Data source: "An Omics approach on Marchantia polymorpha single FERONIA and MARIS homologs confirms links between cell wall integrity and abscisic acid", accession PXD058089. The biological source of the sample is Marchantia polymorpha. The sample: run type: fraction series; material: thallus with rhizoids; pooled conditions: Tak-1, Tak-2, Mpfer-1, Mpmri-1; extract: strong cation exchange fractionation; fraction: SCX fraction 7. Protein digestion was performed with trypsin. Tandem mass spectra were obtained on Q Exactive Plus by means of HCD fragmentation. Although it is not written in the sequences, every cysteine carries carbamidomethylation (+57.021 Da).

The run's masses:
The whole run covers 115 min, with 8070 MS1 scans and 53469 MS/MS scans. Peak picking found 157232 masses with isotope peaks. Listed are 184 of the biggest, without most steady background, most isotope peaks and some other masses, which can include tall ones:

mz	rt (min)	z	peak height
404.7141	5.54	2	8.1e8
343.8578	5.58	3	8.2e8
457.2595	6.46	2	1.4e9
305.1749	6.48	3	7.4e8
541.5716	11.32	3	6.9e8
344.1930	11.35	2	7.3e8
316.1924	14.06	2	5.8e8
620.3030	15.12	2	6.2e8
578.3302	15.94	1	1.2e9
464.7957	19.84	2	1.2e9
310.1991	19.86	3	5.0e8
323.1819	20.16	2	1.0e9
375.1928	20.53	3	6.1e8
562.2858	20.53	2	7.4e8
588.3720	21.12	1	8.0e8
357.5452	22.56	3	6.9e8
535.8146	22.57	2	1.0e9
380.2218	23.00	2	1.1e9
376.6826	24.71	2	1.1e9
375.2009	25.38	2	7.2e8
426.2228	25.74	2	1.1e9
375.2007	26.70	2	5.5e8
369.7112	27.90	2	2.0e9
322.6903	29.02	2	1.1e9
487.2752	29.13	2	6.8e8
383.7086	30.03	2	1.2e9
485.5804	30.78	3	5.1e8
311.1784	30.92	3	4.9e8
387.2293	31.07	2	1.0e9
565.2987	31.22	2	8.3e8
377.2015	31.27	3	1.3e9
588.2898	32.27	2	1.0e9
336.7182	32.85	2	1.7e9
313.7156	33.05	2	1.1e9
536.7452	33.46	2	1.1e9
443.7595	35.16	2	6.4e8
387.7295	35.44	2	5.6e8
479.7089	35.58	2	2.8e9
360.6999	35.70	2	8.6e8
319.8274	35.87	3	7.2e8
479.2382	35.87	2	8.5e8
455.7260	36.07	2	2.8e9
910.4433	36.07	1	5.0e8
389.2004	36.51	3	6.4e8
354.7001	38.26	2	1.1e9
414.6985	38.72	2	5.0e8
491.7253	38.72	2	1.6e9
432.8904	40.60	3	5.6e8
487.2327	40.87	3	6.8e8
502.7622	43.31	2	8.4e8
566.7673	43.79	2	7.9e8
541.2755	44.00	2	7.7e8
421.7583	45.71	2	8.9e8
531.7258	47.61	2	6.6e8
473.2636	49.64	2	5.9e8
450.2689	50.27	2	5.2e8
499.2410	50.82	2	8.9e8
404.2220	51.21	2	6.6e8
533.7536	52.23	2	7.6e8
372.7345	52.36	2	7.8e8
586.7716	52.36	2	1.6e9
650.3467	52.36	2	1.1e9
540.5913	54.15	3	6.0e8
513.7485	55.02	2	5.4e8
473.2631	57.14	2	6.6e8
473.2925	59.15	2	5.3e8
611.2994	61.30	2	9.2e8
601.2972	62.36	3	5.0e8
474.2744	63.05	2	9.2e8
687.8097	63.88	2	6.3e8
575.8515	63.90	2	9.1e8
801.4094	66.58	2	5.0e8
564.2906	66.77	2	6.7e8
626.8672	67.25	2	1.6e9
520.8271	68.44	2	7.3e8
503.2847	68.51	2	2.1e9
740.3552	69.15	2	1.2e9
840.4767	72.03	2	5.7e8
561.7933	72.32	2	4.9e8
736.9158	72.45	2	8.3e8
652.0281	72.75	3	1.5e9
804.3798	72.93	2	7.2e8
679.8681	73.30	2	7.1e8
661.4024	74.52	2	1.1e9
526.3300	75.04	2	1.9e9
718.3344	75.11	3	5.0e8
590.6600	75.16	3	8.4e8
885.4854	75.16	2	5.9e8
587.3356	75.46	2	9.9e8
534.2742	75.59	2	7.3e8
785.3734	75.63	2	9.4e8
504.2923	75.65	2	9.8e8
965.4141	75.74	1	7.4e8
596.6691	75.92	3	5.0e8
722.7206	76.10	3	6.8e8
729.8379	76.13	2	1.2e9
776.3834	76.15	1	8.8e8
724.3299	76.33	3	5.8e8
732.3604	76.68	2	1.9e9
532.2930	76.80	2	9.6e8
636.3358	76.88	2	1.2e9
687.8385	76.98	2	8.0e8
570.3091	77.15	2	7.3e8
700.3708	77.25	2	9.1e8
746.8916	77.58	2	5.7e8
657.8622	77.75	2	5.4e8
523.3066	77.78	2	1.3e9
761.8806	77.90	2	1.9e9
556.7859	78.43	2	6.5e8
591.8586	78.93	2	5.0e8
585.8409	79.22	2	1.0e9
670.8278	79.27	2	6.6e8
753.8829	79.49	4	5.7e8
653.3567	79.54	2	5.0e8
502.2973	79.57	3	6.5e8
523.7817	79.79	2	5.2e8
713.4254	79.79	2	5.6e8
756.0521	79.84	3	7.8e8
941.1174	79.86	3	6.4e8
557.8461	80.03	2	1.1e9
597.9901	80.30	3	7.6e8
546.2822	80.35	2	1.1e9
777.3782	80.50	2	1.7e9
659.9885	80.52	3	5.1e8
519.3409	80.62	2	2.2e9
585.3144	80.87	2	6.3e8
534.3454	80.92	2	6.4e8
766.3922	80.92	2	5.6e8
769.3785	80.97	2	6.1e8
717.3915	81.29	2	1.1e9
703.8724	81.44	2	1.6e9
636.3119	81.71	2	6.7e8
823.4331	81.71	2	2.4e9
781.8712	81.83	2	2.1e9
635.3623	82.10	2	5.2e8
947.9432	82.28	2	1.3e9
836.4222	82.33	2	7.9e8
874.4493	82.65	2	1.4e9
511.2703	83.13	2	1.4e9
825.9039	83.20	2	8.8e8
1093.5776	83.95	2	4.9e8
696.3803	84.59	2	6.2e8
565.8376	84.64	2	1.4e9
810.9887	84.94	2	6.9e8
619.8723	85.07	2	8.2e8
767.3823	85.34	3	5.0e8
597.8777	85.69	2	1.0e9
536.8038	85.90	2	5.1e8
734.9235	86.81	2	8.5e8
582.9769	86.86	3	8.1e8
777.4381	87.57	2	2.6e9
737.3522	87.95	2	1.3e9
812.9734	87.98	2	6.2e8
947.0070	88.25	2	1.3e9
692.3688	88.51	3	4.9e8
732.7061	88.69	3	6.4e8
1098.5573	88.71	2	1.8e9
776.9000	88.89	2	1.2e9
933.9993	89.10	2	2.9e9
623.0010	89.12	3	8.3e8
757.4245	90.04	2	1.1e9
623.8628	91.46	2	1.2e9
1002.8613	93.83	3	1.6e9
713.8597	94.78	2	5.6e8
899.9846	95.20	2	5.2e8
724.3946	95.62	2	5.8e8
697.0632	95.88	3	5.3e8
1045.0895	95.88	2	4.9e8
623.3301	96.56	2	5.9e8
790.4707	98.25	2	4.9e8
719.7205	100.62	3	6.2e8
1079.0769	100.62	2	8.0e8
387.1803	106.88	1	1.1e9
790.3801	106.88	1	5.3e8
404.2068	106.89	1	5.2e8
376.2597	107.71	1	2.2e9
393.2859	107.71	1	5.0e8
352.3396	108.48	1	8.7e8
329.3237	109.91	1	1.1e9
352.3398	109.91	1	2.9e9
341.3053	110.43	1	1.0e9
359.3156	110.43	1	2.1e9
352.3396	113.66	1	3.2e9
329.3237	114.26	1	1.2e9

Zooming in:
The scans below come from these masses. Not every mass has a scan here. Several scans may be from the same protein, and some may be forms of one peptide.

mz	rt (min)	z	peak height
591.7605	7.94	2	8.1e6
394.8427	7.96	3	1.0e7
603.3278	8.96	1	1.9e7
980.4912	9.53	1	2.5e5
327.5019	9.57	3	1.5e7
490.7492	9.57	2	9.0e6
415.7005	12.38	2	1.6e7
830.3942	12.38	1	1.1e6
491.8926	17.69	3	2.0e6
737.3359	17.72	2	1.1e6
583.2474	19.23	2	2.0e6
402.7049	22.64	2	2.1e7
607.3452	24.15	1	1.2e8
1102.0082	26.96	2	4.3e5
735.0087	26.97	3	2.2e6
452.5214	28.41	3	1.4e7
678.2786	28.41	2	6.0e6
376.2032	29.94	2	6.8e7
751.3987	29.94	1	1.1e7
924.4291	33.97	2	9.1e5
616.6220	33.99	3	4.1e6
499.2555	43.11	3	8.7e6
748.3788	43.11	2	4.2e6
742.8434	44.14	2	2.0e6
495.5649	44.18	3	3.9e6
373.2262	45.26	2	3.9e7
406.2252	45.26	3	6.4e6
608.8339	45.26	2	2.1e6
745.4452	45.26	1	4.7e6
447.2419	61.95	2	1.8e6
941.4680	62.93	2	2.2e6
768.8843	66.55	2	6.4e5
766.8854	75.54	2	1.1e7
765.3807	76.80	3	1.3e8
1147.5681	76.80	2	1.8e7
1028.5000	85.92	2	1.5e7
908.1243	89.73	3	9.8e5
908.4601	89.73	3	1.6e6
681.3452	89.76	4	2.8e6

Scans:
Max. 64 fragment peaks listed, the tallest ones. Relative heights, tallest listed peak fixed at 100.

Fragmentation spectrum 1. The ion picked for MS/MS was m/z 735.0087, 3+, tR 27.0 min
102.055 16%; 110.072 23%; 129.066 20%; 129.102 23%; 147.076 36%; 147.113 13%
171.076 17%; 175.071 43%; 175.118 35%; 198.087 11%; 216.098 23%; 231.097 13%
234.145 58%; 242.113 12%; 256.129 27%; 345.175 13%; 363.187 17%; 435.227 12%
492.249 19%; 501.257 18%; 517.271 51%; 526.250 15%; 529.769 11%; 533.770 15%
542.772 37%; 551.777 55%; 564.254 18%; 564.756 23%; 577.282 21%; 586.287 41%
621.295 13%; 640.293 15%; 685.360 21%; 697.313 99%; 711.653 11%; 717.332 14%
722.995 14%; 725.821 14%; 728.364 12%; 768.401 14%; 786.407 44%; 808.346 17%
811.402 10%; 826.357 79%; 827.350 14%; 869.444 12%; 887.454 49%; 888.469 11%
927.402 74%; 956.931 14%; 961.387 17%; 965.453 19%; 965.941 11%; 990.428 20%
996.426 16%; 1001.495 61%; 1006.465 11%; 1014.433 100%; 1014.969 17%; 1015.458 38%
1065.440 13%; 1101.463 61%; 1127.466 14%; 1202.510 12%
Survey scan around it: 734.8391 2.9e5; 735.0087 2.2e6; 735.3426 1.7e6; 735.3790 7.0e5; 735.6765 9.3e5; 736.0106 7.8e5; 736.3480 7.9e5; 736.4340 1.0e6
Peptide matches:
- SSVSRPATTNTSSTEGNYESK (confidence 99%)
Fragment ions: {"Imm-E": 102.055, "y1-18": 129.102, "a2": 147.076, "y1": 147.113, "b2": 175.071, "internal-TN-18": 198.087, "internal-TN": 216.098, "internal-TE": 231.097, "y2": 234.145, "b3-18": 256.129, "y3-18": 345.175, "y3": 363.187, "b9-18(2+)": 435.227, "b10-18(2+)": 492.249, "b10(2+)": 501.257, "b5": 517.271, "y4": 526.250, "b11-18(2+)": 542.772, "b11(2+)": 551.777, "b12-18(2+)": 586.287, "y5": 640.293, "b7": 685.360, "y6": 697.313, "b8-18": 768.401, "b8": 786.407, "y7-18": 808.346, "y7": 826.357, "b9-18": 869.444, "b9": 887.454, "y8": 927.402, "y18-17(2+)": 956.931, "y9-18": 996.426, "b10": 1001.495, "y19-17(2+)": 1006.465, "y9": 1014.433, "y19(2+)": 1014.969, "y10": 1101.463, "y11": 1202.510}

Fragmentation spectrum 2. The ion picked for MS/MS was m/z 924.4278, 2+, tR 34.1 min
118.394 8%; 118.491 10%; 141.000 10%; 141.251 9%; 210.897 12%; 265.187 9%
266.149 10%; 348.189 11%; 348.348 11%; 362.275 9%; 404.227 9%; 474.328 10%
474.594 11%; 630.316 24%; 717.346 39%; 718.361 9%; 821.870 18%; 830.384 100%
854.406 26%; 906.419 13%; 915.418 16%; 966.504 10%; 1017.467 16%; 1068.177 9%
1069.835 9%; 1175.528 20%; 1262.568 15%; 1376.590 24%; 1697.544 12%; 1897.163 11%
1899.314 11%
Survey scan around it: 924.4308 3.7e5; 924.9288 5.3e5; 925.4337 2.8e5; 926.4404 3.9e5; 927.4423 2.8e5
Peptide matches:
- STPSVNSSAYHSPETQR (confidence 99%)
Fragment ions: {"y5": 630.316, "y6": 717.346, "y15-17(2+)": 821.870, "y15(2+)": 830.384, "y7": 854.406, "p-18(2+)": 915.418, "y8": 1017.467, "y10": 1175.528, "y11": 1262.568}

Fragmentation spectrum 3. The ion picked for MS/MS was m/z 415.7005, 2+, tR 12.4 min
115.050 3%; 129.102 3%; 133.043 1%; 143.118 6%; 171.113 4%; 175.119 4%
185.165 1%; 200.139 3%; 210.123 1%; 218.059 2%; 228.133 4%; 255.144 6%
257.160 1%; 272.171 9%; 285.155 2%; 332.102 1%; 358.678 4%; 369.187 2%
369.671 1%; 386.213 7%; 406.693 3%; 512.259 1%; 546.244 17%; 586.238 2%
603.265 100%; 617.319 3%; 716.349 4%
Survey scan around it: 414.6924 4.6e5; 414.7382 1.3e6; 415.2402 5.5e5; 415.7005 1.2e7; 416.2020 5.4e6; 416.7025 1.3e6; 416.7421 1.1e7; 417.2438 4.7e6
Peptide matches:
- GGIGCNPR (confidence 99%)
Fragment ions: {"b2": 115.050, "Imm-C(cam)": 133.043, "internal-GI-28": 143.118, "internal-GI": 171.113, "y1": 175.119, "a3": 200.139, "b3-18": 210.123, "internal-GC": 218.059, "b3": 228.133, "y2-17": 255.144, "a4": 257.160, "y2": 272.171, "b4": 285.155, "internal-GCN": 332.102, "y6(2+)": 358.678, "y3-17": 369.187, "y3": 386.213, "p-18(2+)": 406.693, "y4": 546.244, "y5-17": 586.238, "y5": 603.265, "y6": 716.349}

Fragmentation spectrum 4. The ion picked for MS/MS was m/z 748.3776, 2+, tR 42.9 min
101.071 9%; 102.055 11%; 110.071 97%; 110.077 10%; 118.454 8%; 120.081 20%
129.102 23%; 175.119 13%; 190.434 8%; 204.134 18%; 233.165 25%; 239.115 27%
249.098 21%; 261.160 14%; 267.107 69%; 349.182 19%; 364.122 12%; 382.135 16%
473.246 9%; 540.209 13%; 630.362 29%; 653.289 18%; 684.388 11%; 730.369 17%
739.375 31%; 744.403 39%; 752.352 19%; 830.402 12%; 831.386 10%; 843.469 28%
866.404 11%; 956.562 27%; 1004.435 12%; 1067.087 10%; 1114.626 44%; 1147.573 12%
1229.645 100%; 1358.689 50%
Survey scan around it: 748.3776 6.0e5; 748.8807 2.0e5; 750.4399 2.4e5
Peptide matches:
- HEDGTLVNPAISSR (confidence 99%)
Fragment ions: {"Imm-E": 102.055, "Imm-H": 110.071, "y1": 175.119, "a2": 239.115, "b2-18": 249.098, "b2": 267.107, "y3": 349.182, "b3-18": 364.122, "b3": 382.135, "b5": 540.209, "y6": 630.362, "b6": 653.289, "p-18(2+)": 739.375, "y7": 744.403, "b7": 752.352, "y8": 843.469, "b8": 866.404, "y9": 956.562, "y11": 1114.626, "b11": 1147.573, "y12": 1229.645, "y13": 1358.689}

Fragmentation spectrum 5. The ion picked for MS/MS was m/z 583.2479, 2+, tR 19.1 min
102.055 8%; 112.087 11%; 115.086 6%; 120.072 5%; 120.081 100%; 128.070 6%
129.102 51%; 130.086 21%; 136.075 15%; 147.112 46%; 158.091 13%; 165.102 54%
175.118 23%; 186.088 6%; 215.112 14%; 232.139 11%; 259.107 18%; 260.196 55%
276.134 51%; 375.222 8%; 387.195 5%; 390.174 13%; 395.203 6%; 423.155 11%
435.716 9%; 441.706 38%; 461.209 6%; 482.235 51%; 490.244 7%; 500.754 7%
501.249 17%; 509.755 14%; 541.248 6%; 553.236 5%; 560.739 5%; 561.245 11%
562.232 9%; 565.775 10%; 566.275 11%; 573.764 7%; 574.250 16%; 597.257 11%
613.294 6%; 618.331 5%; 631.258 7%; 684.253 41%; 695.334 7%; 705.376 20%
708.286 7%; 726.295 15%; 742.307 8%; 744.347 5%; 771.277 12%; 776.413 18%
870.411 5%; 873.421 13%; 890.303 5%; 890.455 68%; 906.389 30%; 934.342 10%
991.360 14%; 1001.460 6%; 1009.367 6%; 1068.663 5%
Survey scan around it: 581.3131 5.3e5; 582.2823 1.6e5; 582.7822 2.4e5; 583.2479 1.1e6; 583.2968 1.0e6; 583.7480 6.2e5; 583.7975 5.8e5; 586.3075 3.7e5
Peptide matches:
- [Gln->pyro-Glu]-QGDREDSYGR (confidence 99%)
Fragment ions: {"Imm-E": 102.055, "Imm-R-17": 112.087, "Imm-Y": 136.075, "y1-17": 158.091, "y1": 175.118, "y2-17": 215.112, "y2": 232.139, "y3": 395.203, "b4-17": 423.155, "y7(2+)": 441.706, "y4": 482.235, "p-18(2+)": 574.250, "y5": 597.257, "b6": 684.253, "y6-18": 708.286, "y6": 726.295, "b7": 771.277, "b8": 934.342, "b9": 991.360}
Another precursor seems to contribute: FQNASKDDLK, charge 2, m/z 583.30; its peaks: y1 147.112, y2 260.196, b2 276.134, y3 375.222, b3 390.174, b4 461.209, y4 490.244, y6 705.376, y7 776.413, y8 890.455, b8 906.389

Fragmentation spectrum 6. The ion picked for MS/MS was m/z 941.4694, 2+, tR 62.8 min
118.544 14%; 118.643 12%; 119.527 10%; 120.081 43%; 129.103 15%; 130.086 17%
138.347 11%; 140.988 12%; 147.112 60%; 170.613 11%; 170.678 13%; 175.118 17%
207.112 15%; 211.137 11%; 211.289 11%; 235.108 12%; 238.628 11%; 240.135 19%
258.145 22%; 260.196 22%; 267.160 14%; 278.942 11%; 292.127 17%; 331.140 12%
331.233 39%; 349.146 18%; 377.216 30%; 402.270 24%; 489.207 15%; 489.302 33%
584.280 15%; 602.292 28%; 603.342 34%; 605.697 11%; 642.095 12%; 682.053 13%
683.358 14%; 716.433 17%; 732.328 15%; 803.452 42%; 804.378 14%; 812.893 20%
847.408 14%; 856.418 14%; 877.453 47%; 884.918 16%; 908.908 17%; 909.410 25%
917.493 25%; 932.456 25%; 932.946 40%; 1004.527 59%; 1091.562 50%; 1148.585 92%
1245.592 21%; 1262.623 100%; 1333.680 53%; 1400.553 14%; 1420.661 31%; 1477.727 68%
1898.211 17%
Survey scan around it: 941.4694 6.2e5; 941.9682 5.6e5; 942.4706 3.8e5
Peptide matches:
- LGSFGSANGSSNSLNSAAIK (confidence 99%)
Fragment ions: {"Imm-F": 120.081, "y1-18": 129.103, "y1-17": 130.086, "y1": 147.112, "internal-SF-28": 207.112, "internal-SF": 235.108, "b3-18": 240.135, "b3": 258.145, "y2": 260.196, "internal-GSF": 292.127, "y3": 331.233, "y4": 402.270, "y5": 489.302, "b7-18": 602.292, "y6": 603.342, "y7": 716.433, "y8": 803.452, "y17-17(2+)": 804.378, "y17(2+)": 812.893, "y18-18(2+)": 847.408, "y18(2+)": 856.418, "y19(2+)": 884.918, "y9": 917.493, "p-18(2+)": 932.456, "p-17(2+)": 932.946, "y10": 1004.527, "y11": 1091.562, "y12": 1148.585, "y13-17": 1245.592, "y13": 1262.623, "y14": 1333.680, "y16": 1477.727}

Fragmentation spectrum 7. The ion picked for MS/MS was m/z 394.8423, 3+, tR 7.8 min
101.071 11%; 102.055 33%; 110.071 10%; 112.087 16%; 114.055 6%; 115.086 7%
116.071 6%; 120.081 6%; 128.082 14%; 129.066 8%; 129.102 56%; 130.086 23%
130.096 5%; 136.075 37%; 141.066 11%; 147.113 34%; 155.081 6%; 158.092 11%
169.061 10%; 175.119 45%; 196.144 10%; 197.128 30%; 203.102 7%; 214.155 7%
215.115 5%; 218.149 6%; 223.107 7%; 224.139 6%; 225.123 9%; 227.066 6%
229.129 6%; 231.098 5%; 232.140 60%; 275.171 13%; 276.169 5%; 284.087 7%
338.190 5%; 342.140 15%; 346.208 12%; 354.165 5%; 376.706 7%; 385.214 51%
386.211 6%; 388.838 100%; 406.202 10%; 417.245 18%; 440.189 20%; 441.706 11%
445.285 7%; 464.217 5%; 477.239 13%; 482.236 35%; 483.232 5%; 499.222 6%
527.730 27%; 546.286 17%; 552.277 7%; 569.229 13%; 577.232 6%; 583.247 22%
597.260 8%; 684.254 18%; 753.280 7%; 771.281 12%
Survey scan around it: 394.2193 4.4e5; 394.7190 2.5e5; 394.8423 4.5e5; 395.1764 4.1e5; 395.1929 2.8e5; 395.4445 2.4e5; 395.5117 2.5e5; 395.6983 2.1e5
Relative to scan 5, this peptide measures about 17.02 Da heavier. Recurring here: that scan's y1, y2, y4, y5 and y7(2+).
Peptide matches:
- QGDREDSYGR (confidence 99%)
Fragment ions: {"a1": 101.071, "Imm-E": 102.055, "Imm-R-17": 112.087, "Imm-Y": 136.075, "a2": 158.092, "b2-17": 169.061, "y1": 175.119, "y2-17": 215.115, "y2": 232.140, "b3-17": 284.087, "b6-18(2+)": 342.140, "p-18(3+)": 388.838, "b4-17": 440.189, "y7(2+)": 441.706, "y4": 482.236, "y8(2+)": 499.222, "y9(2+)": 527.730, "b5-17": 569.229, "y5": 597.260, "b6-17": 684.254}

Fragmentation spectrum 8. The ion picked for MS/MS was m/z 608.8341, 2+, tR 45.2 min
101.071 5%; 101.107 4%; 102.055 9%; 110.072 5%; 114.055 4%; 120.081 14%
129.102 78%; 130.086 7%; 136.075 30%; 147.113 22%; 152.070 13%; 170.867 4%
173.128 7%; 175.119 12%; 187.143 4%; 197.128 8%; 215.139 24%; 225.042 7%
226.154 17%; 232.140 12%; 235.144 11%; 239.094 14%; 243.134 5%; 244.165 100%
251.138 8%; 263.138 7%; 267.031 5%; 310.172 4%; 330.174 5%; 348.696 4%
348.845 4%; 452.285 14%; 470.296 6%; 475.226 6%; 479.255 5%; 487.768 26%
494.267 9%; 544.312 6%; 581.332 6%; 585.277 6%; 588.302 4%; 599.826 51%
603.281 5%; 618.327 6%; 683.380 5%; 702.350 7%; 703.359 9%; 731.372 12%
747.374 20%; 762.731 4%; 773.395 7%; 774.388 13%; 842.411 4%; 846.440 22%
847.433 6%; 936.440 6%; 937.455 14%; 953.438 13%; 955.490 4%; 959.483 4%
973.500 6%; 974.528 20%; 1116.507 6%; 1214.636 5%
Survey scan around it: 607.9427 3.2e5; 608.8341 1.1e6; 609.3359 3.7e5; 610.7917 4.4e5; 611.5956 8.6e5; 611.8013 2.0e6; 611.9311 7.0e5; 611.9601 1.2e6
Peptide matches:
- EIKVECTIPK (confidence 99%)
Fragment ions: {"Imm-K": 101.107, "a1": 102.055, "y1-18": 129.102, "y1-17": 130.086, "y1": 147.113, "a2": 215.139, "y2-18": 226.154, "b2": 243.134, "y2": 244.165, "b4-18": 452.285, "b4": 470.296, "y8-17(2+)": 479.255, "y8(2+)": 487.768, "y9(2+)": 544.312, "b5-18": 581.332, "p-18(2+)": 599.826, "y5": 618.327, "y6": 747.374, "b7-18": 842.411, "y7": 846.440, "b8-18": 955.490, "b8": 973.500, "y8": 974.528}

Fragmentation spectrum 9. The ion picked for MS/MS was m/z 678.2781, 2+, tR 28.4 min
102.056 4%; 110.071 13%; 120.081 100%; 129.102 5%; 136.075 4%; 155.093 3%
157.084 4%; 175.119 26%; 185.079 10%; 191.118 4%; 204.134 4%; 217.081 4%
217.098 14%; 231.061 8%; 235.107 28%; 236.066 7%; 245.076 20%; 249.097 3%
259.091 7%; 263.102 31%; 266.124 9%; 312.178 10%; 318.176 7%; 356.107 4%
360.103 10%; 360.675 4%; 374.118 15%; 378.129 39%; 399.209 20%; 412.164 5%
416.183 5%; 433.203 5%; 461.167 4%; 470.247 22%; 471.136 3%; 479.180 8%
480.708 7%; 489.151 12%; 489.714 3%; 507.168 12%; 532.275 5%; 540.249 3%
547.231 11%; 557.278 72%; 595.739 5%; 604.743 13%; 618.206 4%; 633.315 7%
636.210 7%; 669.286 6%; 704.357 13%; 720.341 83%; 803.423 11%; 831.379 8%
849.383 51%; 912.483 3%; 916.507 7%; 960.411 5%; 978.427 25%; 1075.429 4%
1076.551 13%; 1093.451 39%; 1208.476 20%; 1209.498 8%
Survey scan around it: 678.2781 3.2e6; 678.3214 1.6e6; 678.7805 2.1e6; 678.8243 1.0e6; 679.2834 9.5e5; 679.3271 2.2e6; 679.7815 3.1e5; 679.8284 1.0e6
Peptide matches:
- FDDEEYSASHR (confidence 99%)
Fragment ions: {"Imm-E": 102.056, "Imm-H": 110.071, "Imm-F": 120.081, "Imm-Y": 136.075, "y1": 175.119, "internal-DE-28": 217.081, "internal-DD": 231.061, "a2": 235.107, "internal-DE": 245.076, "internal-EE": 259.091, "b2": 263.102, "y2": 312.178, "internal-DEE-18": 356.107, "internal-DDE": 360.103, "y6(2+)": 360.675, "internal-DEE": 374.118, "b3": 378.129, "y3": 399.209, "y4": 470.247, "a4": 479.180, "y8-18(2+)": 480.708, "y8(2+)": 489.714, "b4": 507.168, "y5-17": 540.249, "y9(2+)": 547.231, "y5": 557.278, "y10-18(2+)": 595.739, "y10(2+)": 604.743, "b5-18": 618.206, "b5": 636.210, "y6": 720.341, "y7-18": 831.379, "y7": 849.383, "y8-18": 960.411, "y8": 978.427, "y9": 1093.451, "y10": 1208.476}

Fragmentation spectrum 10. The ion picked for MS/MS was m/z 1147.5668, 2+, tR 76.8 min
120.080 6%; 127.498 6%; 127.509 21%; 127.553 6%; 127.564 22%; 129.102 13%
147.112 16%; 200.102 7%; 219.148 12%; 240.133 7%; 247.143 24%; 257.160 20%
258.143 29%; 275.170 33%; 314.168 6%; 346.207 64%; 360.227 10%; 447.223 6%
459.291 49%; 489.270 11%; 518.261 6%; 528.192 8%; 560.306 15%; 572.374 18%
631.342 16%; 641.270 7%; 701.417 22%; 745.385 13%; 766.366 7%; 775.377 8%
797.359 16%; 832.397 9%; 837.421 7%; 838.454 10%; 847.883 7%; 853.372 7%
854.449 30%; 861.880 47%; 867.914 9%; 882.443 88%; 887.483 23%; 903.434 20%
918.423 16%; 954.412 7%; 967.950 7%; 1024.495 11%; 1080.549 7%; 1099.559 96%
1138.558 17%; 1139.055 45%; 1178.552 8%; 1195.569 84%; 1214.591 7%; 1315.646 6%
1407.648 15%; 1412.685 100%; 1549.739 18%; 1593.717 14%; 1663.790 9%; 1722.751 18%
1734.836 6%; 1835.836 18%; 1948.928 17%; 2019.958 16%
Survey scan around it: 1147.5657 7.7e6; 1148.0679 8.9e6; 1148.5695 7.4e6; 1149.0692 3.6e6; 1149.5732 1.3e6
Peptide matches:
- FVIEAANHPTDPDADEILAQK (confidence 99%)
Fragment ions: {"Imm-F": 120.080, "y1-18": 129.102, "y1": 147.112, "internal-AQ": 200.102, "a2": 219.148, "b2": 247.143, "y2-18": 257.160, "y2-17": 258.143, "y2": 275.170, "internal-IEA": 314.168, "y3": 346.207, "b3": 360.227, "y4": 459.291, "b4": 489.270, "internal-PDADE": 528.192, "b5": 560.306, "y5": 572.374, "b6": 631.342, "y6": 701.417, "b7": 745.385, "y14-18(2+)": 766.366, "y14(2+)": 775.377, "b15(2+)": 797.359, "y15(2+)": 832.397, "b16-17(2+)": 853.372, "a8": 854.449, "b16(2+)": 861.880, "y16(2+)": 867.914, "b8": 882.443, "y8": 887.483, "y17(2+)": 903.434, "b17(2+)": 918.423, "y18(2+)": 967.950, "y19(2+)": 1024.495, "b10": 1080.549, "y10": 1099.559, "p-18(2+)": 1138.558, "p-17(2+)": 1139.055, "b11-17": 1178.552, "b11": 1195.569, "y11": 1214.591, "b13": 1407.648, "y13": 1412.685, "y14": 1549.739, "b15": 1593.717, "y15": 1663.790, "b16": 1722.751, "y16": 1734.836, "b17": 1835.836, "b18": 1948.928, "b19": 2019.958}

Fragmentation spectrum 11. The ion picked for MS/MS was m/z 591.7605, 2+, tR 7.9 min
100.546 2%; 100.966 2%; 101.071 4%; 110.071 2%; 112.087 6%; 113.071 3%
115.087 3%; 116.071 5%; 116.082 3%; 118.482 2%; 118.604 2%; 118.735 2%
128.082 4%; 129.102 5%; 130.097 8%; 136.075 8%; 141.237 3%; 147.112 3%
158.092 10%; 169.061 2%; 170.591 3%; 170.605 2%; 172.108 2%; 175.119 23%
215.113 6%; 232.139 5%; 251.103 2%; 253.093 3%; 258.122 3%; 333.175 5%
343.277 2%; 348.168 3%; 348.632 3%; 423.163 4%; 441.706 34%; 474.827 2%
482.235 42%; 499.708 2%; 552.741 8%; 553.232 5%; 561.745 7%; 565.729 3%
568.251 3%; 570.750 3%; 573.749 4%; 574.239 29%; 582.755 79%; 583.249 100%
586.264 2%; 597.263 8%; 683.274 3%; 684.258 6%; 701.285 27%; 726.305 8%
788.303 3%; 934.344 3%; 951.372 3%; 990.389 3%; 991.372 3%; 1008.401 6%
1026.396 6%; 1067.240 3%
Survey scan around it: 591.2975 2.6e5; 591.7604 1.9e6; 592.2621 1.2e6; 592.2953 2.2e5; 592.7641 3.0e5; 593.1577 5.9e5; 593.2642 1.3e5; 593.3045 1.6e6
The same neutral mass as scan 7, in a different charge state and at about the same time. Shared peaks include that scan's y1, y2, y4, y5 and y7(2+).
Peptide matches:
- QGDREDSYGR (confidence 99%)
Fragment ions: {"a1": 101.071, "Imm-R-17": 112.087, "Imm-Y": 136.075, "a2": 158.092, "b2-17": 169.061, "y1": 175.119, "y2-17": 215.113, "y2": 232.139, "internal-SY": 251.103, "y7(2+)": 441.706, "y4": 482.235, "b5-18": 568.251, "p-18(2+)": 582.755, "p-17(2+)": 583.249, "y5": 597.263, "b6-18": 683.274, "b6-17": 684.258, "b6": 701.285, "y6": 726.305, "b8-17": 934.344, "b8": 951.372, "b9-18": 990.389, "b9-17": 991.372, "b9": 1008.401}

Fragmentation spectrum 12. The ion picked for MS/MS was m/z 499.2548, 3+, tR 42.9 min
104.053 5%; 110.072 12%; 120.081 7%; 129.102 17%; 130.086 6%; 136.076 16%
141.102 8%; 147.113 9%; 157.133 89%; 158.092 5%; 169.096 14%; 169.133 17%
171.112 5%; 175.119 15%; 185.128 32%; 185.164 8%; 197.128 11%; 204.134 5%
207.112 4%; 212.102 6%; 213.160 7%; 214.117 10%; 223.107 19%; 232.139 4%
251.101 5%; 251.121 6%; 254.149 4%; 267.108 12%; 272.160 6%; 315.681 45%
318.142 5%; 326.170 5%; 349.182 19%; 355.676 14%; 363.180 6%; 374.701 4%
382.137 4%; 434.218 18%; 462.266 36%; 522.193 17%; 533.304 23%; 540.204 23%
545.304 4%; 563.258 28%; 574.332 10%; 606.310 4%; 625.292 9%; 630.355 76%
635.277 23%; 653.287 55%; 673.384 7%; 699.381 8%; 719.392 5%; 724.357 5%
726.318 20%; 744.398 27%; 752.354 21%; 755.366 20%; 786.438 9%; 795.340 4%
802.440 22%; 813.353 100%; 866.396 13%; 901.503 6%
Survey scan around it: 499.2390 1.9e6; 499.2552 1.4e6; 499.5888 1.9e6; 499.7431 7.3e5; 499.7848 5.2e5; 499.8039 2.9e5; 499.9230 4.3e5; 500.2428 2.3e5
Same neutral mass as scan 4, in a different charge state and at about the same time. Recurring here: that scan's b5, b6, b7, b8, y1, y3, y6 and y7.
Peptide matches:
- HEDGTLVNPAISSR (confidence 99%)
Fragment ions: {"Imm-H": 110.072, "internal-PA-28": 141.102, "y1-17": 158.092, "internal-PA": 169.096, "y1": 175.119, "internal-LV-28": 185.164, "internal-NP": 212.102, "internal-LV": 213.160, "internal-VN": 214.117, "b2": 267.108, "y6(2+)": 315.681, "b6-18(2+)": 318.142, "y3": 349.182, "b3": 382.137, "y4": 462.266, "b5-18": 522.193, "y5": 533.304, "b5": 540.204, "a6": 625.292, "y6": 630.355, "b6-18": 635.277, "b6": 653.287, "a7": 724.357, "y7": 744.398, "b7": 752.354, "b8": 866.396}
Another precursor seems to contribute: AISYEAMGR, charge 2, m/z 499.24; its peaks: b2 185.128, y2 232.139, b3 272.160, y3 363.180, y4 434.218, y5 563.258, y6 726.318, y7 813.353

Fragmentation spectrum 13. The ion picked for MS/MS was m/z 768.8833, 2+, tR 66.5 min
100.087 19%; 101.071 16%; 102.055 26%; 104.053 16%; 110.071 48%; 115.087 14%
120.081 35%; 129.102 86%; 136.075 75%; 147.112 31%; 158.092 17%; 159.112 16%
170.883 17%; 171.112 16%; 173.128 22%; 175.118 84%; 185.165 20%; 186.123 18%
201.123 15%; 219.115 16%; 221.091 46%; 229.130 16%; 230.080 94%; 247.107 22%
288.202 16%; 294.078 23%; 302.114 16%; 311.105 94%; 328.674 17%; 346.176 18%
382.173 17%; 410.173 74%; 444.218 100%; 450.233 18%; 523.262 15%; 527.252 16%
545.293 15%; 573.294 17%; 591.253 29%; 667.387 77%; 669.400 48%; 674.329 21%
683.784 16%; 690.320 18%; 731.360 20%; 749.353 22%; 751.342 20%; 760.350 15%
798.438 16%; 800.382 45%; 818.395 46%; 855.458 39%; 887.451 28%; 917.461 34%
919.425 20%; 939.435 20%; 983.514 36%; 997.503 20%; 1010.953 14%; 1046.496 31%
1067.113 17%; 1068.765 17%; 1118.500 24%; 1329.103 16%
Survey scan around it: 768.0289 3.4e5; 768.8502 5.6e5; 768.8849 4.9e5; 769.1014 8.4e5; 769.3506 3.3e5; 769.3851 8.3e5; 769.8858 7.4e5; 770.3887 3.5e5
Peptide matches: unknown

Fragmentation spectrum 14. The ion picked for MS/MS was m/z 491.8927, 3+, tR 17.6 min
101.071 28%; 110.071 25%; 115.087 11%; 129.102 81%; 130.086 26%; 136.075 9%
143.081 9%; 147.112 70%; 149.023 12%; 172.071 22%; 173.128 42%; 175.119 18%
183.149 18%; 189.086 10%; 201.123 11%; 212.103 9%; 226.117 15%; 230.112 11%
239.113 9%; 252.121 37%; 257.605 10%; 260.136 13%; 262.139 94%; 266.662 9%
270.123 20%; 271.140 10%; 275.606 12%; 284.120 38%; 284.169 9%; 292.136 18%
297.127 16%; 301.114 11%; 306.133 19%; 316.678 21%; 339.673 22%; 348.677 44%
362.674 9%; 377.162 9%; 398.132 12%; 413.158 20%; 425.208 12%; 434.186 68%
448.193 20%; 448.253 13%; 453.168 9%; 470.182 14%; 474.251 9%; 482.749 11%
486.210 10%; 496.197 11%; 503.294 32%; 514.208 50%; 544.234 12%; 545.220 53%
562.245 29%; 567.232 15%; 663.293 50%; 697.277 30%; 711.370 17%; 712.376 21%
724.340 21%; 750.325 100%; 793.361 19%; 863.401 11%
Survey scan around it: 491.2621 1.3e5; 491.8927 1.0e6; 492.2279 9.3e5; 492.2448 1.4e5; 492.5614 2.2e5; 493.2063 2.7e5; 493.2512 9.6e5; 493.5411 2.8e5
Peptide matches:
- M[Oxidation]QHTPLSTQGDDK (confidence 99%)
Fragment ions: {"Imm-Q": 101.071, "Imm-H": 110.071, "y1-18": 129.102, "y1-17": 130.086, "y1": 147.112, "internal-LS-28": 173.128, "y3(2+)": 189.086, "internal-LS": 201.123, "b2-64": 212.103, "internal-TQ": 230.112, "internal-HT": 239.113, "b4(2+)": 257.605, "y2": 262.139, "b5-18(2+)": 297.127, "internal-QGD": 301.114, "b5(2+)": 306.133, "b6(2+)": 362.674, "y3": 377.162, "b3": 413.158, "y4": 434.186, "p-17(3+)": 486.210, "b4-18": 496.197, "b4": 514.208, "y5-18": 544.234, "y5-17": 545.220, "y5": 562.245, "y6": 663.293, "b6": 724.340, "y7": 750.325, "b7-18": 793.361, "y8": 863.401}

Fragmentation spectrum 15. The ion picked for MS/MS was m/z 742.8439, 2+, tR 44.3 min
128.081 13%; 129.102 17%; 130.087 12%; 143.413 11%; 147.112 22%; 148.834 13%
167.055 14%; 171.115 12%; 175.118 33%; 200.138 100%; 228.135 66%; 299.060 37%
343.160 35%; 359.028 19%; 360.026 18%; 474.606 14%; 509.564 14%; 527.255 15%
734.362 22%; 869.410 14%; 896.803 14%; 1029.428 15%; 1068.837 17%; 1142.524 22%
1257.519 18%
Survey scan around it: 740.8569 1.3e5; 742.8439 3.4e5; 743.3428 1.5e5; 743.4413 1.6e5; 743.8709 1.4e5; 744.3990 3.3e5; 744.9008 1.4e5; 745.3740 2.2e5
Peptide matches:
- NLDLCDQVNHEK (confidence 99%)
Fragment ions: {"y1-18": 129.102, "y1-17": 130.087, "y1": 147.112, "a2": 200.138, "b2": 228.135, "b3": 343.160, "y4": 527.255, "y7": 869.410, "y9": 1142.524}

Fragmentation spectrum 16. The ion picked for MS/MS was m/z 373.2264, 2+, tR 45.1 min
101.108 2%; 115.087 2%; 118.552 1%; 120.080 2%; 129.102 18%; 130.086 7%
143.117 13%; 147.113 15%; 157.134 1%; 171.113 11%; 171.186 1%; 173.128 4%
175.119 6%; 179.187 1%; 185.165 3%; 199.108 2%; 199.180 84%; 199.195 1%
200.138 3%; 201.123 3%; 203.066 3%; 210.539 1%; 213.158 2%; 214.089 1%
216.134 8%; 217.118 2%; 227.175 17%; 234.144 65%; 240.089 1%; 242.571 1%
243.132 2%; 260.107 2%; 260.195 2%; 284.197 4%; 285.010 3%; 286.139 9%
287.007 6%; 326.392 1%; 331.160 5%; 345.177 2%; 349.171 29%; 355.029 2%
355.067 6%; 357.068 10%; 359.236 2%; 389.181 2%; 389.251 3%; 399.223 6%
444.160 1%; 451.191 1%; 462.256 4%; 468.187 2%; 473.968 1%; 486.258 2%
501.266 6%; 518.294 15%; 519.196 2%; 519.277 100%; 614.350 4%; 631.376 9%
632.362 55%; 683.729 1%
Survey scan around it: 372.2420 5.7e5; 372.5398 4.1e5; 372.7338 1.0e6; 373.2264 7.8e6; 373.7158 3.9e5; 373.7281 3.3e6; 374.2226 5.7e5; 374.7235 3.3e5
Peptide matches:
- ILGIDSK (confidence 99%)
Fragment ions: {"Imm-K": 101.108, "y1-18": 129.102, "y1-17": 130.086, "internal-LG-28": 143.117, "y1": 147.113, "internal-LG": 171.113, "a2": 199.180, "internal-DS": 203.066, "y2-18": 216.134, "y2-17": 217.118, "b2": 227.175, "y2": 234.144, "b3": 284.197, "internal-GID": 286.139, "y3-18": 331.160, "y3": 349.171, "internal-LGID": 399.223, "y4": 462.256, "y5-18": 501.266, "y5": 519.277, "y6-18": 614.350, "y6": 632.362}

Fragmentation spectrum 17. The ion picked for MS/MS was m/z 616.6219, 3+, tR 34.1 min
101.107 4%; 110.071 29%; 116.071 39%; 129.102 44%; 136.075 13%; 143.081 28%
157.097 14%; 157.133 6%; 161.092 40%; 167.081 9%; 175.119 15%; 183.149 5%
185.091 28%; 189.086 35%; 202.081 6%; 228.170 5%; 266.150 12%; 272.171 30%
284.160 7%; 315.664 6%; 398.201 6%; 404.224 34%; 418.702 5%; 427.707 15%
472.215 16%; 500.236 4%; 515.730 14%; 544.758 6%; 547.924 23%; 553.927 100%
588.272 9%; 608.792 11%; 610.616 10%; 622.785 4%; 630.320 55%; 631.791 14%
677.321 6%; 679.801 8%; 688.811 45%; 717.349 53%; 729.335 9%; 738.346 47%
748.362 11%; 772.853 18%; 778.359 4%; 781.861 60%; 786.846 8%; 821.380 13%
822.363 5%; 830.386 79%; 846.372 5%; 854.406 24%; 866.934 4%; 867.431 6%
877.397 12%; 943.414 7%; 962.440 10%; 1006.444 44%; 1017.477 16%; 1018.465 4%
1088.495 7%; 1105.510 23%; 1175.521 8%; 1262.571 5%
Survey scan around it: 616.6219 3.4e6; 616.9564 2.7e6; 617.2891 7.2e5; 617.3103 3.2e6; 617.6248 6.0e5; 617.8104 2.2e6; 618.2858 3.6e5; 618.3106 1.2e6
The same neutral mass as scan 2, in a different charge state and at about the same time. Shared peaks include that scan's y5, y6, y7, y8, y11 and y15(2+).
Peptide matches:
- STPSVNSSAYHSPETQR (confidence 99%)
Fragment ions: {"Imm-H": 110.071, "Imm-Y": 136.075, "internal-PS-28": 157.097, "a2": 161.092, "internal-PS-18": 167.081, "y1": 175.119, "internal-PS": 185.091, "b2": 189.086, "internal-NS": 202.081, "internal-PSV-18": 266.150, "internal-PSV": 284.160, "y5(2+)": 315.664, "internal-PSVN": 398.201, "y3": 404.224, "y7-18(2+)": 418.702, "y7(2+)": 427.707, "y8-18(2+)": 500.236, "y9(2+)": 544.758, "y15(3+)": 553.927, "y10(2+)": 588.272, "p-18(3+)": 610.616, "y11-18(2+)": 622.785, "y5": 630.320, "y11(2+)": 631.791, "y12-18(2+)": 679.801, "y12(2+)": 688.811, "y6": 717.349, "y13-18(2+)": 729.335, "y13(2+)": 738.346, "y14-18(2+)": 772.853, "y14(2+)": 781.861, "y15-18(2+)": 821.380, "y15(2+)": 830.386, "y7": 854.406, "y8": 1017.477, "y11": 1262.571}
Another precursor seems to contribute: KVEEAEFEPR, charge 2, m/z 617.31; its peaks: b2 228.170, y2 272.171, y5 677.321, y6 748.362, y7 877.397, b8 962.440, y8 1006.444, y9 1105.510

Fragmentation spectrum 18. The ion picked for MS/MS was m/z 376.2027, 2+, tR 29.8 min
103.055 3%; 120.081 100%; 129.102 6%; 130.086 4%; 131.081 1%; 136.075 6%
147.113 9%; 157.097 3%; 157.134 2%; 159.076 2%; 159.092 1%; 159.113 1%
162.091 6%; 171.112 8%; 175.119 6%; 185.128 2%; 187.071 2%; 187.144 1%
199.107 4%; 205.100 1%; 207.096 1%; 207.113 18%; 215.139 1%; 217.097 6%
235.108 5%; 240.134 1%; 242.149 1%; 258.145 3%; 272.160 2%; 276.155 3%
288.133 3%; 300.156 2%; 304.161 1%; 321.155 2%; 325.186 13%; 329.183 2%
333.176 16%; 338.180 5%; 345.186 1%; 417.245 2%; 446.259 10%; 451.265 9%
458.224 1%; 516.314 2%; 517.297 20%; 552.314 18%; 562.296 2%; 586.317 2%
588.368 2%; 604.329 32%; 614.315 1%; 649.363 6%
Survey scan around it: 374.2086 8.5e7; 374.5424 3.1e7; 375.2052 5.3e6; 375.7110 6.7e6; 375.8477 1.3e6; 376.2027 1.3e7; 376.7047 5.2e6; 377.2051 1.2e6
Peptide matches:
- FSALGEK (confidence 99%)
Fragment ions: {"Imm-F": 120.081, "y1-18": 129.102, "y1-17": 130.086, "internal-SA-28": 131.081, "y1": 147.113, "internal-AL-28": 157.134, "internal-SA": 159.076, "internal-LG": 171.112, "internal-AL": 185.128, "internal-GE": 187.071, "a2": 207.113, "b2-18": 217.097, "b2": 235.108, "internal-ALG": 242.149, "y2-18": 258.145, "internal-SAL": 272.160, "y2": 276.155, "b3-18": 288.133, "internal-LGE": 300.156, "internal-SALG": 329.183, "y3": 333.176, "y4": 446.259, "y5": 517.297, "y6-18": 586.317, "y6": 604.329}

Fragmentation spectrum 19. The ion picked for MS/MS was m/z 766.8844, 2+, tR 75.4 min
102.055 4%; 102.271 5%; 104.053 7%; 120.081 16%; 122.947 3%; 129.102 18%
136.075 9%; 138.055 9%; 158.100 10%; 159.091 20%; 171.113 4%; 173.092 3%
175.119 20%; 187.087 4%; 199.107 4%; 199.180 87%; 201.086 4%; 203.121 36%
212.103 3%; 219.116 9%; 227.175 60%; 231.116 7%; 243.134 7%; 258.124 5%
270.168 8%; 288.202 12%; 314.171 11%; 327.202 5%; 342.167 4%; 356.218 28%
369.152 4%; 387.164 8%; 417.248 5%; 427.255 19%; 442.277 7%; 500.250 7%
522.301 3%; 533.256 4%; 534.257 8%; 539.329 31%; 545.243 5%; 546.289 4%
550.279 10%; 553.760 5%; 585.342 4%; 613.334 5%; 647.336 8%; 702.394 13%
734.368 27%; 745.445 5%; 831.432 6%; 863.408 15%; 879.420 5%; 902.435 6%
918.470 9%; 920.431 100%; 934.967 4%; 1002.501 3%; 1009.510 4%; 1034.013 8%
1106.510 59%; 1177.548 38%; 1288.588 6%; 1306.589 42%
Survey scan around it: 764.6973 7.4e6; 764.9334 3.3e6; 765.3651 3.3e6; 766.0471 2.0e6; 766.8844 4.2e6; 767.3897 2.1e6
Peptide matches:
- LIEAWGESTEELR (confidence 99%)
Fragment ions: {"Imm-E": 102.055, "Imm-W": 159.091, "internal-EA-28": 173.092, "y1": 175.119, "a2": 199.180, "internal-EA": 201.086, "b2": 227.175, "internal-IE": 243.134, "internal-AW": 258.124, "y2": 288.202, "internal-IEA": 314.171, "b3": 356.218, "internal-EAW": 387.164, "y3": 417.248, "b4": 427.255, "internal-IEAW": 500.250, "y9-17(2+)": 545.243, "y4": 546.289, "y9(2+)": 553.760, "a5": 585.342, "b5": 613.334, "y5": 647.336, "y6": 734.368, "y7": 863.408, "y8": 920.431, "y9": 1106.510, "y10": 1177.548, "y11-18": 1288.588, "y11": 1306.589}

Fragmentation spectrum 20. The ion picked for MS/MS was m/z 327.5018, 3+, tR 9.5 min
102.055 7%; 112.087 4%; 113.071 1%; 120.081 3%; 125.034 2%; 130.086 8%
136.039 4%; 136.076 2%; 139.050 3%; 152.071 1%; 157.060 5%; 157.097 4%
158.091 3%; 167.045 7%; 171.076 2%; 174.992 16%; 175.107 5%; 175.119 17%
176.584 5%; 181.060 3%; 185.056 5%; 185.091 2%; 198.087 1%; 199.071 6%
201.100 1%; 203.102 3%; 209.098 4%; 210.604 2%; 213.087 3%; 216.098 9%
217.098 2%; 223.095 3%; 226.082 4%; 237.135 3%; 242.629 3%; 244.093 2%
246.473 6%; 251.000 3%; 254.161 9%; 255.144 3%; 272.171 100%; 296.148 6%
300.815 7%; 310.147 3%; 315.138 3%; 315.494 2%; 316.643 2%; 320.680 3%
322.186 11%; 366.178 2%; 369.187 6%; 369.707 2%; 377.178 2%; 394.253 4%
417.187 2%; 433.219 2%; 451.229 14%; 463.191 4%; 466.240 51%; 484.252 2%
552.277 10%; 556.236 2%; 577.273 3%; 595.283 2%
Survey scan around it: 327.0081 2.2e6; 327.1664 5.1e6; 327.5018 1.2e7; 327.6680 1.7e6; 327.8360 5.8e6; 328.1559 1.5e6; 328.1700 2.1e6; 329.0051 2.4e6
Peptide matches:
- NEPRPDPR (confidence 98%)
Fragment ions: {"Imm-E": 102.055, "Imm-R-17": 112.087, "y1-17": 158.091, "y1": 175.119, "internal-PD-28": 185.091, "internal-PD": 213.087, "a2": 216.098, "b2-18": 226.082, "y4(2+)": 242.629, "b2": 244.093, "y6(3+)": 246.473, "y2-18": 254.161, "y2-17": 255.144, "y2": 272.171, "y5(2+)": 320.680, "y3-18": 369.187, "y4-18": 466.240, "y4": 484.252, "b5-17": 577.273}

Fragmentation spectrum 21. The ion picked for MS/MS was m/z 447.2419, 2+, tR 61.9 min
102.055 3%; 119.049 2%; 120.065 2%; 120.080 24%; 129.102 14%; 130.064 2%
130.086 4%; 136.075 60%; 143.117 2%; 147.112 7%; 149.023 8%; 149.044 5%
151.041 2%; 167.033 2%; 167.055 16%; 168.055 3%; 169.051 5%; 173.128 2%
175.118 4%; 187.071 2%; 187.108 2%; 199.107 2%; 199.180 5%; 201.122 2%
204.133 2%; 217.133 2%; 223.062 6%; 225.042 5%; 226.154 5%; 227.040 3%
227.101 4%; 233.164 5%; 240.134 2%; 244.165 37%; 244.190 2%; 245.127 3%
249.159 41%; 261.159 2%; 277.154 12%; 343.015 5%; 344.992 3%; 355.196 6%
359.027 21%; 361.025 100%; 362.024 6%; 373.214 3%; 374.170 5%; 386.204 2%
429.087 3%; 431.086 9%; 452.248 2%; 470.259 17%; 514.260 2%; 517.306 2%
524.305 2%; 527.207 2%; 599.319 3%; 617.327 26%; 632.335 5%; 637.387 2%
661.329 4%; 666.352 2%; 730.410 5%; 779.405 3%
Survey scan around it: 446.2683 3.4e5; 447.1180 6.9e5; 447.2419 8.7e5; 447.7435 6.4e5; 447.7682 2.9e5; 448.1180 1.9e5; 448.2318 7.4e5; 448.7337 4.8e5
Peptide matches:
- YLFPEPK (confidence 99%)
Fragment ions: {"Imm-E": 102.055, "Imm-F": 120.080, "y1-18": 129.102, "y1-17": 130.086, "Imm-Y": 136.075, "y1": 147.112, "internal-PE-28": 199.107, "internal-FP-28": 217.133, "y2-18": 226.154, "internal-PE": 227.101, "internal-LF-28": 233.164, "y2": 244.165, "internal-FP": 245.127, "a2": 249.159, "internal-LF": 261.159, "b2": 277.154, "y3-18": 355.196, "internal-FPE": 374.170, "y4-18": 452.248, "y4": 470.259, "y5-18": 599.319, "y5": 617.327, "y6": 730.410}

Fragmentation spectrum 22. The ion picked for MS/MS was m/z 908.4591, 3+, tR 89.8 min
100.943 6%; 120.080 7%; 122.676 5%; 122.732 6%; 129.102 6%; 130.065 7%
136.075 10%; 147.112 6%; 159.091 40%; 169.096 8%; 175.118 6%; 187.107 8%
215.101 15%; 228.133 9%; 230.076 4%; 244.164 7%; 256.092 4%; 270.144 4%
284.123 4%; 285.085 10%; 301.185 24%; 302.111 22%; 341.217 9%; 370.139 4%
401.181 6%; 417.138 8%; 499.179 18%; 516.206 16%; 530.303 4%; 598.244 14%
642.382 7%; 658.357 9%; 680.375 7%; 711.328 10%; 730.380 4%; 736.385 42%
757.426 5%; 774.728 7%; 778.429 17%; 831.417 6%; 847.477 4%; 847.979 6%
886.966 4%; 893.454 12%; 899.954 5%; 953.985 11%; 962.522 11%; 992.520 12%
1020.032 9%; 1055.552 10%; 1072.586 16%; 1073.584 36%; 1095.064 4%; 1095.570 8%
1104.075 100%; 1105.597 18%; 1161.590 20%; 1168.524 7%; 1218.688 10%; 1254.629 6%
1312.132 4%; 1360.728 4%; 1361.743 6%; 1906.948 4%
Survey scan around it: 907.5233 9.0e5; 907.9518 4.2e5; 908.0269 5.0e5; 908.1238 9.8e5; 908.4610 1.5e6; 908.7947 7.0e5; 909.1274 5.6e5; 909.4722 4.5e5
Peptide matches:
- VDWDPADTEAELLKRPEDLLDGPK with an M+1 precursor (confidence 99%)
Fragment ions: {"y1-18": 129.102, "y1": 147.112, "Imm-W": 159.091, "internal-PA": 169.096, "a2": 187.107, "b2": 215.101, "y2": 244.164, "internal-DPA": 284.123, "y3": 301.185, "internal-DW": 302.111, "b3": 401.181, "internal-DWD": 417.138, "b4": 516.206, "y6": 642.382, "y21(3+)": 774.728, "y15(2+)": 847.477, "y15(2+) M+1": 847.979, "y17(2+)": 962.522, "y18(2+)": 1020.032, "y19(2+)": 1055.552, "y20-18(2+)": 1095.064, "y20-17(2+)": 1095.570, "y20(2+)": 1104.075, "y21(2+)": 1161.590, "y22(2+)": 1254.629, "y23(2+)": 1312.132}

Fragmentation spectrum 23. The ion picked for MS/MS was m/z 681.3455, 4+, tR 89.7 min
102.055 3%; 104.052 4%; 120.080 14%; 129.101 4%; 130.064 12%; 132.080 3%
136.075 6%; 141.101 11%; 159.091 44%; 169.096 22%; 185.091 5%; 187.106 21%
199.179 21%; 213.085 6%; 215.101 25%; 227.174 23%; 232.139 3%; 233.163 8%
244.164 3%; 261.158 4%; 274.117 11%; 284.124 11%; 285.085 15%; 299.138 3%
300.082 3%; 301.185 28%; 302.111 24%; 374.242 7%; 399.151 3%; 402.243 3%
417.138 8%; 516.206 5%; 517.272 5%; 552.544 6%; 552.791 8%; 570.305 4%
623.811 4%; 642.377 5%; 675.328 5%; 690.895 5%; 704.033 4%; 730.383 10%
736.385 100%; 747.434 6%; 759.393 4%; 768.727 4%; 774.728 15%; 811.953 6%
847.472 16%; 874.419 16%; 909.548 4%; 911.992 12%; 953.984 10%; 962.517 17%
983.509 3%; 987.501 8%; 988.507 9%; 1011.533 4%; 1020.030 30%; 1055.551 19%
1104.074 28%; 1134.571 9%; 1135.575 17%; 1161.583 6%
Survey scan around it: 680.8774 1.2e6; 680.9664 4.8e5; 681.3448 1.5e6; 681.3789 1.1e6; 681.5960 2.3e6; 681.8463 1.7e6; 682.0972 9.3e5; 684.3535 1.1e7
Peptide matches:
- VDWDPADTEAELLKRPEDLLDGPK (confidence 99%)
Fragment ions: {"Imm-E": 102.055, "y1-18": 129.101, "internal-PA-28": 141.101, "Imm-W": 159.091, "internal-PA": 169.096, "internal-DP-28": 185.091, "a2": 187.106, "internal-LL-28": 199.179, "internal-DP": 213.085, "b2": 215.101, "internal-LL": 227.174, "y2": 244.164, "internal-DW-28": 274.117, "internal-DPA": 284.124, "y3": 301.185, "internal-DW": 302.111, "internal-DPAD": 399.151, "internal-DWD": 417.138, "b4": 516.206, "y10(2+)": 570.305, "y6": 642.377, "y12(2+)": 690.895, "y19(3+)": 704.033, "y20(3+)": 736.385, "y13(2+)": 747.434, "y21(3+)": 774.728, "y14(2+)": 811.953, "y15(2+)": 847.472, "y16(2+)": 911.992, "y17(2+)": 962.517, "y18(2+)": 1020.030, "y19(2+)": 1055.551, "y20(2+)": 1104.074, "y21(2+)": 1161.583}

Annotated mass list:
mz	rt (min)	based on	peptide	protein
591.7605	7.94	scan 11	QGDREDSYGR	Arf-GAP domain-containing protein (A0AAF6BI78)
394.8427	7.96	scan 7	QGDREDSYGR	Arf-GAP domain-containing protein (A0AAF6BI78)
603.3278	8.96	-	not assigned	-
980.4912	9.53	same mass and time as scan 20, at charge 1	NEPRPDPR	Arf-GAP domain-containing protein (A0AAF6BI78)
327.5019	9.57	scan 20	NEPRPDPR	Arf-GAP domain-containing protein (A0AAF6BI78)
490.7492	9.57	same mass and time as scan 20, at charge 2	NEPRPDPR	Arf-GAP domain-containing protein (A0AAF6BI78)
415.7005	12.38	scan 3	GGIGCNPR	Glutamate dehydrogenase (A0A176VW80)
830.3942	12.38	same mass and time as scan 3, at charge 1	GGIGCNPR	Glutamate dehydrogenase (A0A176VW80)
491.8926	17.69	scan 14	M[Oxidation]QHTPLSTQGDDK	VHS domain-containing protein (A0A176W539)
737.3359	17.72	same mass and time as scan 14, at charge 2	M[Oxidation]QHTPLSTQGDDK	VHS domain-containing protein (A0A176W539)
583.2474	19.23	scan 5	[Gln->pyro-Glu]-QGDREDSYGR	Arf-GAP domain-containing protein (A0AAF6BI78)
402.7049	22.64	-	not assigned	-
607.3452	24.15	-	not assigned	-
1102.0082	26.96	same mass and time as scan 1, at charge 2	SSVSRPATTNTSSTEGNYESK	IST1-like protein (A0A176WPP9)
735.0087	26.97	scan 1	SSVSRPATTNTSSTEGNYESK	IST1-like protein (A0A176WPP9)
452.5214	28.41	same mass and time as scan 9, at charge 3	FDDEEYSASHR	IST1-like protein (A0A176WPP9)
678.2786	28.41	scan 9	FDDEEYSASHR	IST1-like protein (A0A176WPP9)
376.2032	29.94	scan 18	FSALGEK	VHS domain-containing protein (A0A176W539)
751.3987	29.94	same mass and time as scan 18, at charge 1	FSALGEK	VHS domain-containing protein (A0A176W539)
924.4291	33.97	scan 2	STPSVNSSAYHSPETQR	IST1-like protein (A0A176WPP9)
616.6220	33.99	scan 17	STPSVNSSAYHSPETQR	IST1-like protein (A0A176WPP9)
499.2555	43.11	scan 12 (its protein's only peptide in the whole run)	HEDGTLVNPAISSR	Signal recognition particle 19 kDa protein (A0A176VVA1) (rests on one peptide)
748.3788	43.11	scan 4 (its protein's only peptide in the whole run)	HEDGTLVNPAISSR	Signal recognition particle 19 kDa protein (A0A176VVA1) (rests on one peptide)
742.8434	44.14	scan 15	NLDLCDQVNHEK	VHS domain-containing protein (A0A176W539)
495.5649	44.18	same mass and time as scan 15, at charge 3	NLDLCDQVNHEK	VHS domain-containing protein (A0A176W539)
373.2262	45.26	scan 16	ILGIDSK	Glutamate dehydrogenase (A0A176VW80)
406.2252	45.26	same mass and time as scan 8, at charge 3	EIKVECTIPK	Glutamate dehydrogenase (A0A176VW80)
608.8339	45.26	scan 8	EIKVECTIPK	Glutamate dehydrogenase (A0A176VW80)
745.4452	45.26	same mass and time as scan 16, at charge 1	ILGIDSK	Glutamate dehydrogenase (A0A176VW80)
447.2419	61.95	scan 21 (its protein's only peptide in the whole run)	YLFPEPK	Brix domain-containing protein (A0A176VZY9) (rests on one peptide)
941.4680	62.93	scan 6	LGSFGSANGSSNSLNSAAIK	Arf-GAP domain-containing protein (A0AAF6BI78)
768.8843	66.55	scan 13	not assigned	-
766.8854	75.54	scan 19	LIEAWGESTEELR	VHS domain-containing protein (A0A176W539)
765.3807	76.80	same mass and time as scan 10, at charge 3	FVIEAANHPTDPDADEILAQK	Glutamate dehydrogenase (A0A176VW80)
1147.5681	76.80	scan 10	FVIEAANHPTDPDADEILAQK	Glutamate dehydrogenase (A0A176VW80)
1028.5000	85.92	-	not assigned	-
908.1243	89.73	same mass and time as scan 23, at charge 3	VDWDPADTEAELLKRPEDLLDGPK	IST1-like protein (A0A176WPP9)
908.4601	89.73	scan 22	VDWDPADTEAELLKRPEDLLDGPK with an M+1 precursor	IST1-like protein (A0A176WPP9)
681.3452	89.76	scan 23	VDWDPADTEAELLKRPEDLLDGPK	IST1-like protein (A0A176WPP9)

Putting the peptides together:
- Scans 1, 2, 9, 17, 22 and 23: 4 peptides of IST1-like protein (AXG93_2528s1700, A0A176WPP9). These scans cover residues 240-263, 366-386, 730-740 and 919-935 of its 980 residues.
- Scans 3, 8, 10 and 16: 4 peptides of Glutamate dehydrogenase (AXG93_4080s1010, A0A176VW80). These scans cover residues 17-23, 34-43, 103-110 and 306-326 of its 411 residues.
- Scans 5, 6, 7, 11 and 20: 3 peptides of Arf-GAP domain-containing protein (Mp_5g14170, A0AAF6BI78). These scans cover residues 134-151 and 333-352 of its 723 residues.
- Scans 14, 15, 18 and 19: 4 peptides of VHS domain-containing protein (AXG93_638s1330, A0A176W539). These scans cover residues 215-221, 274-285, 357-369 and 584-596 of its 614 residues.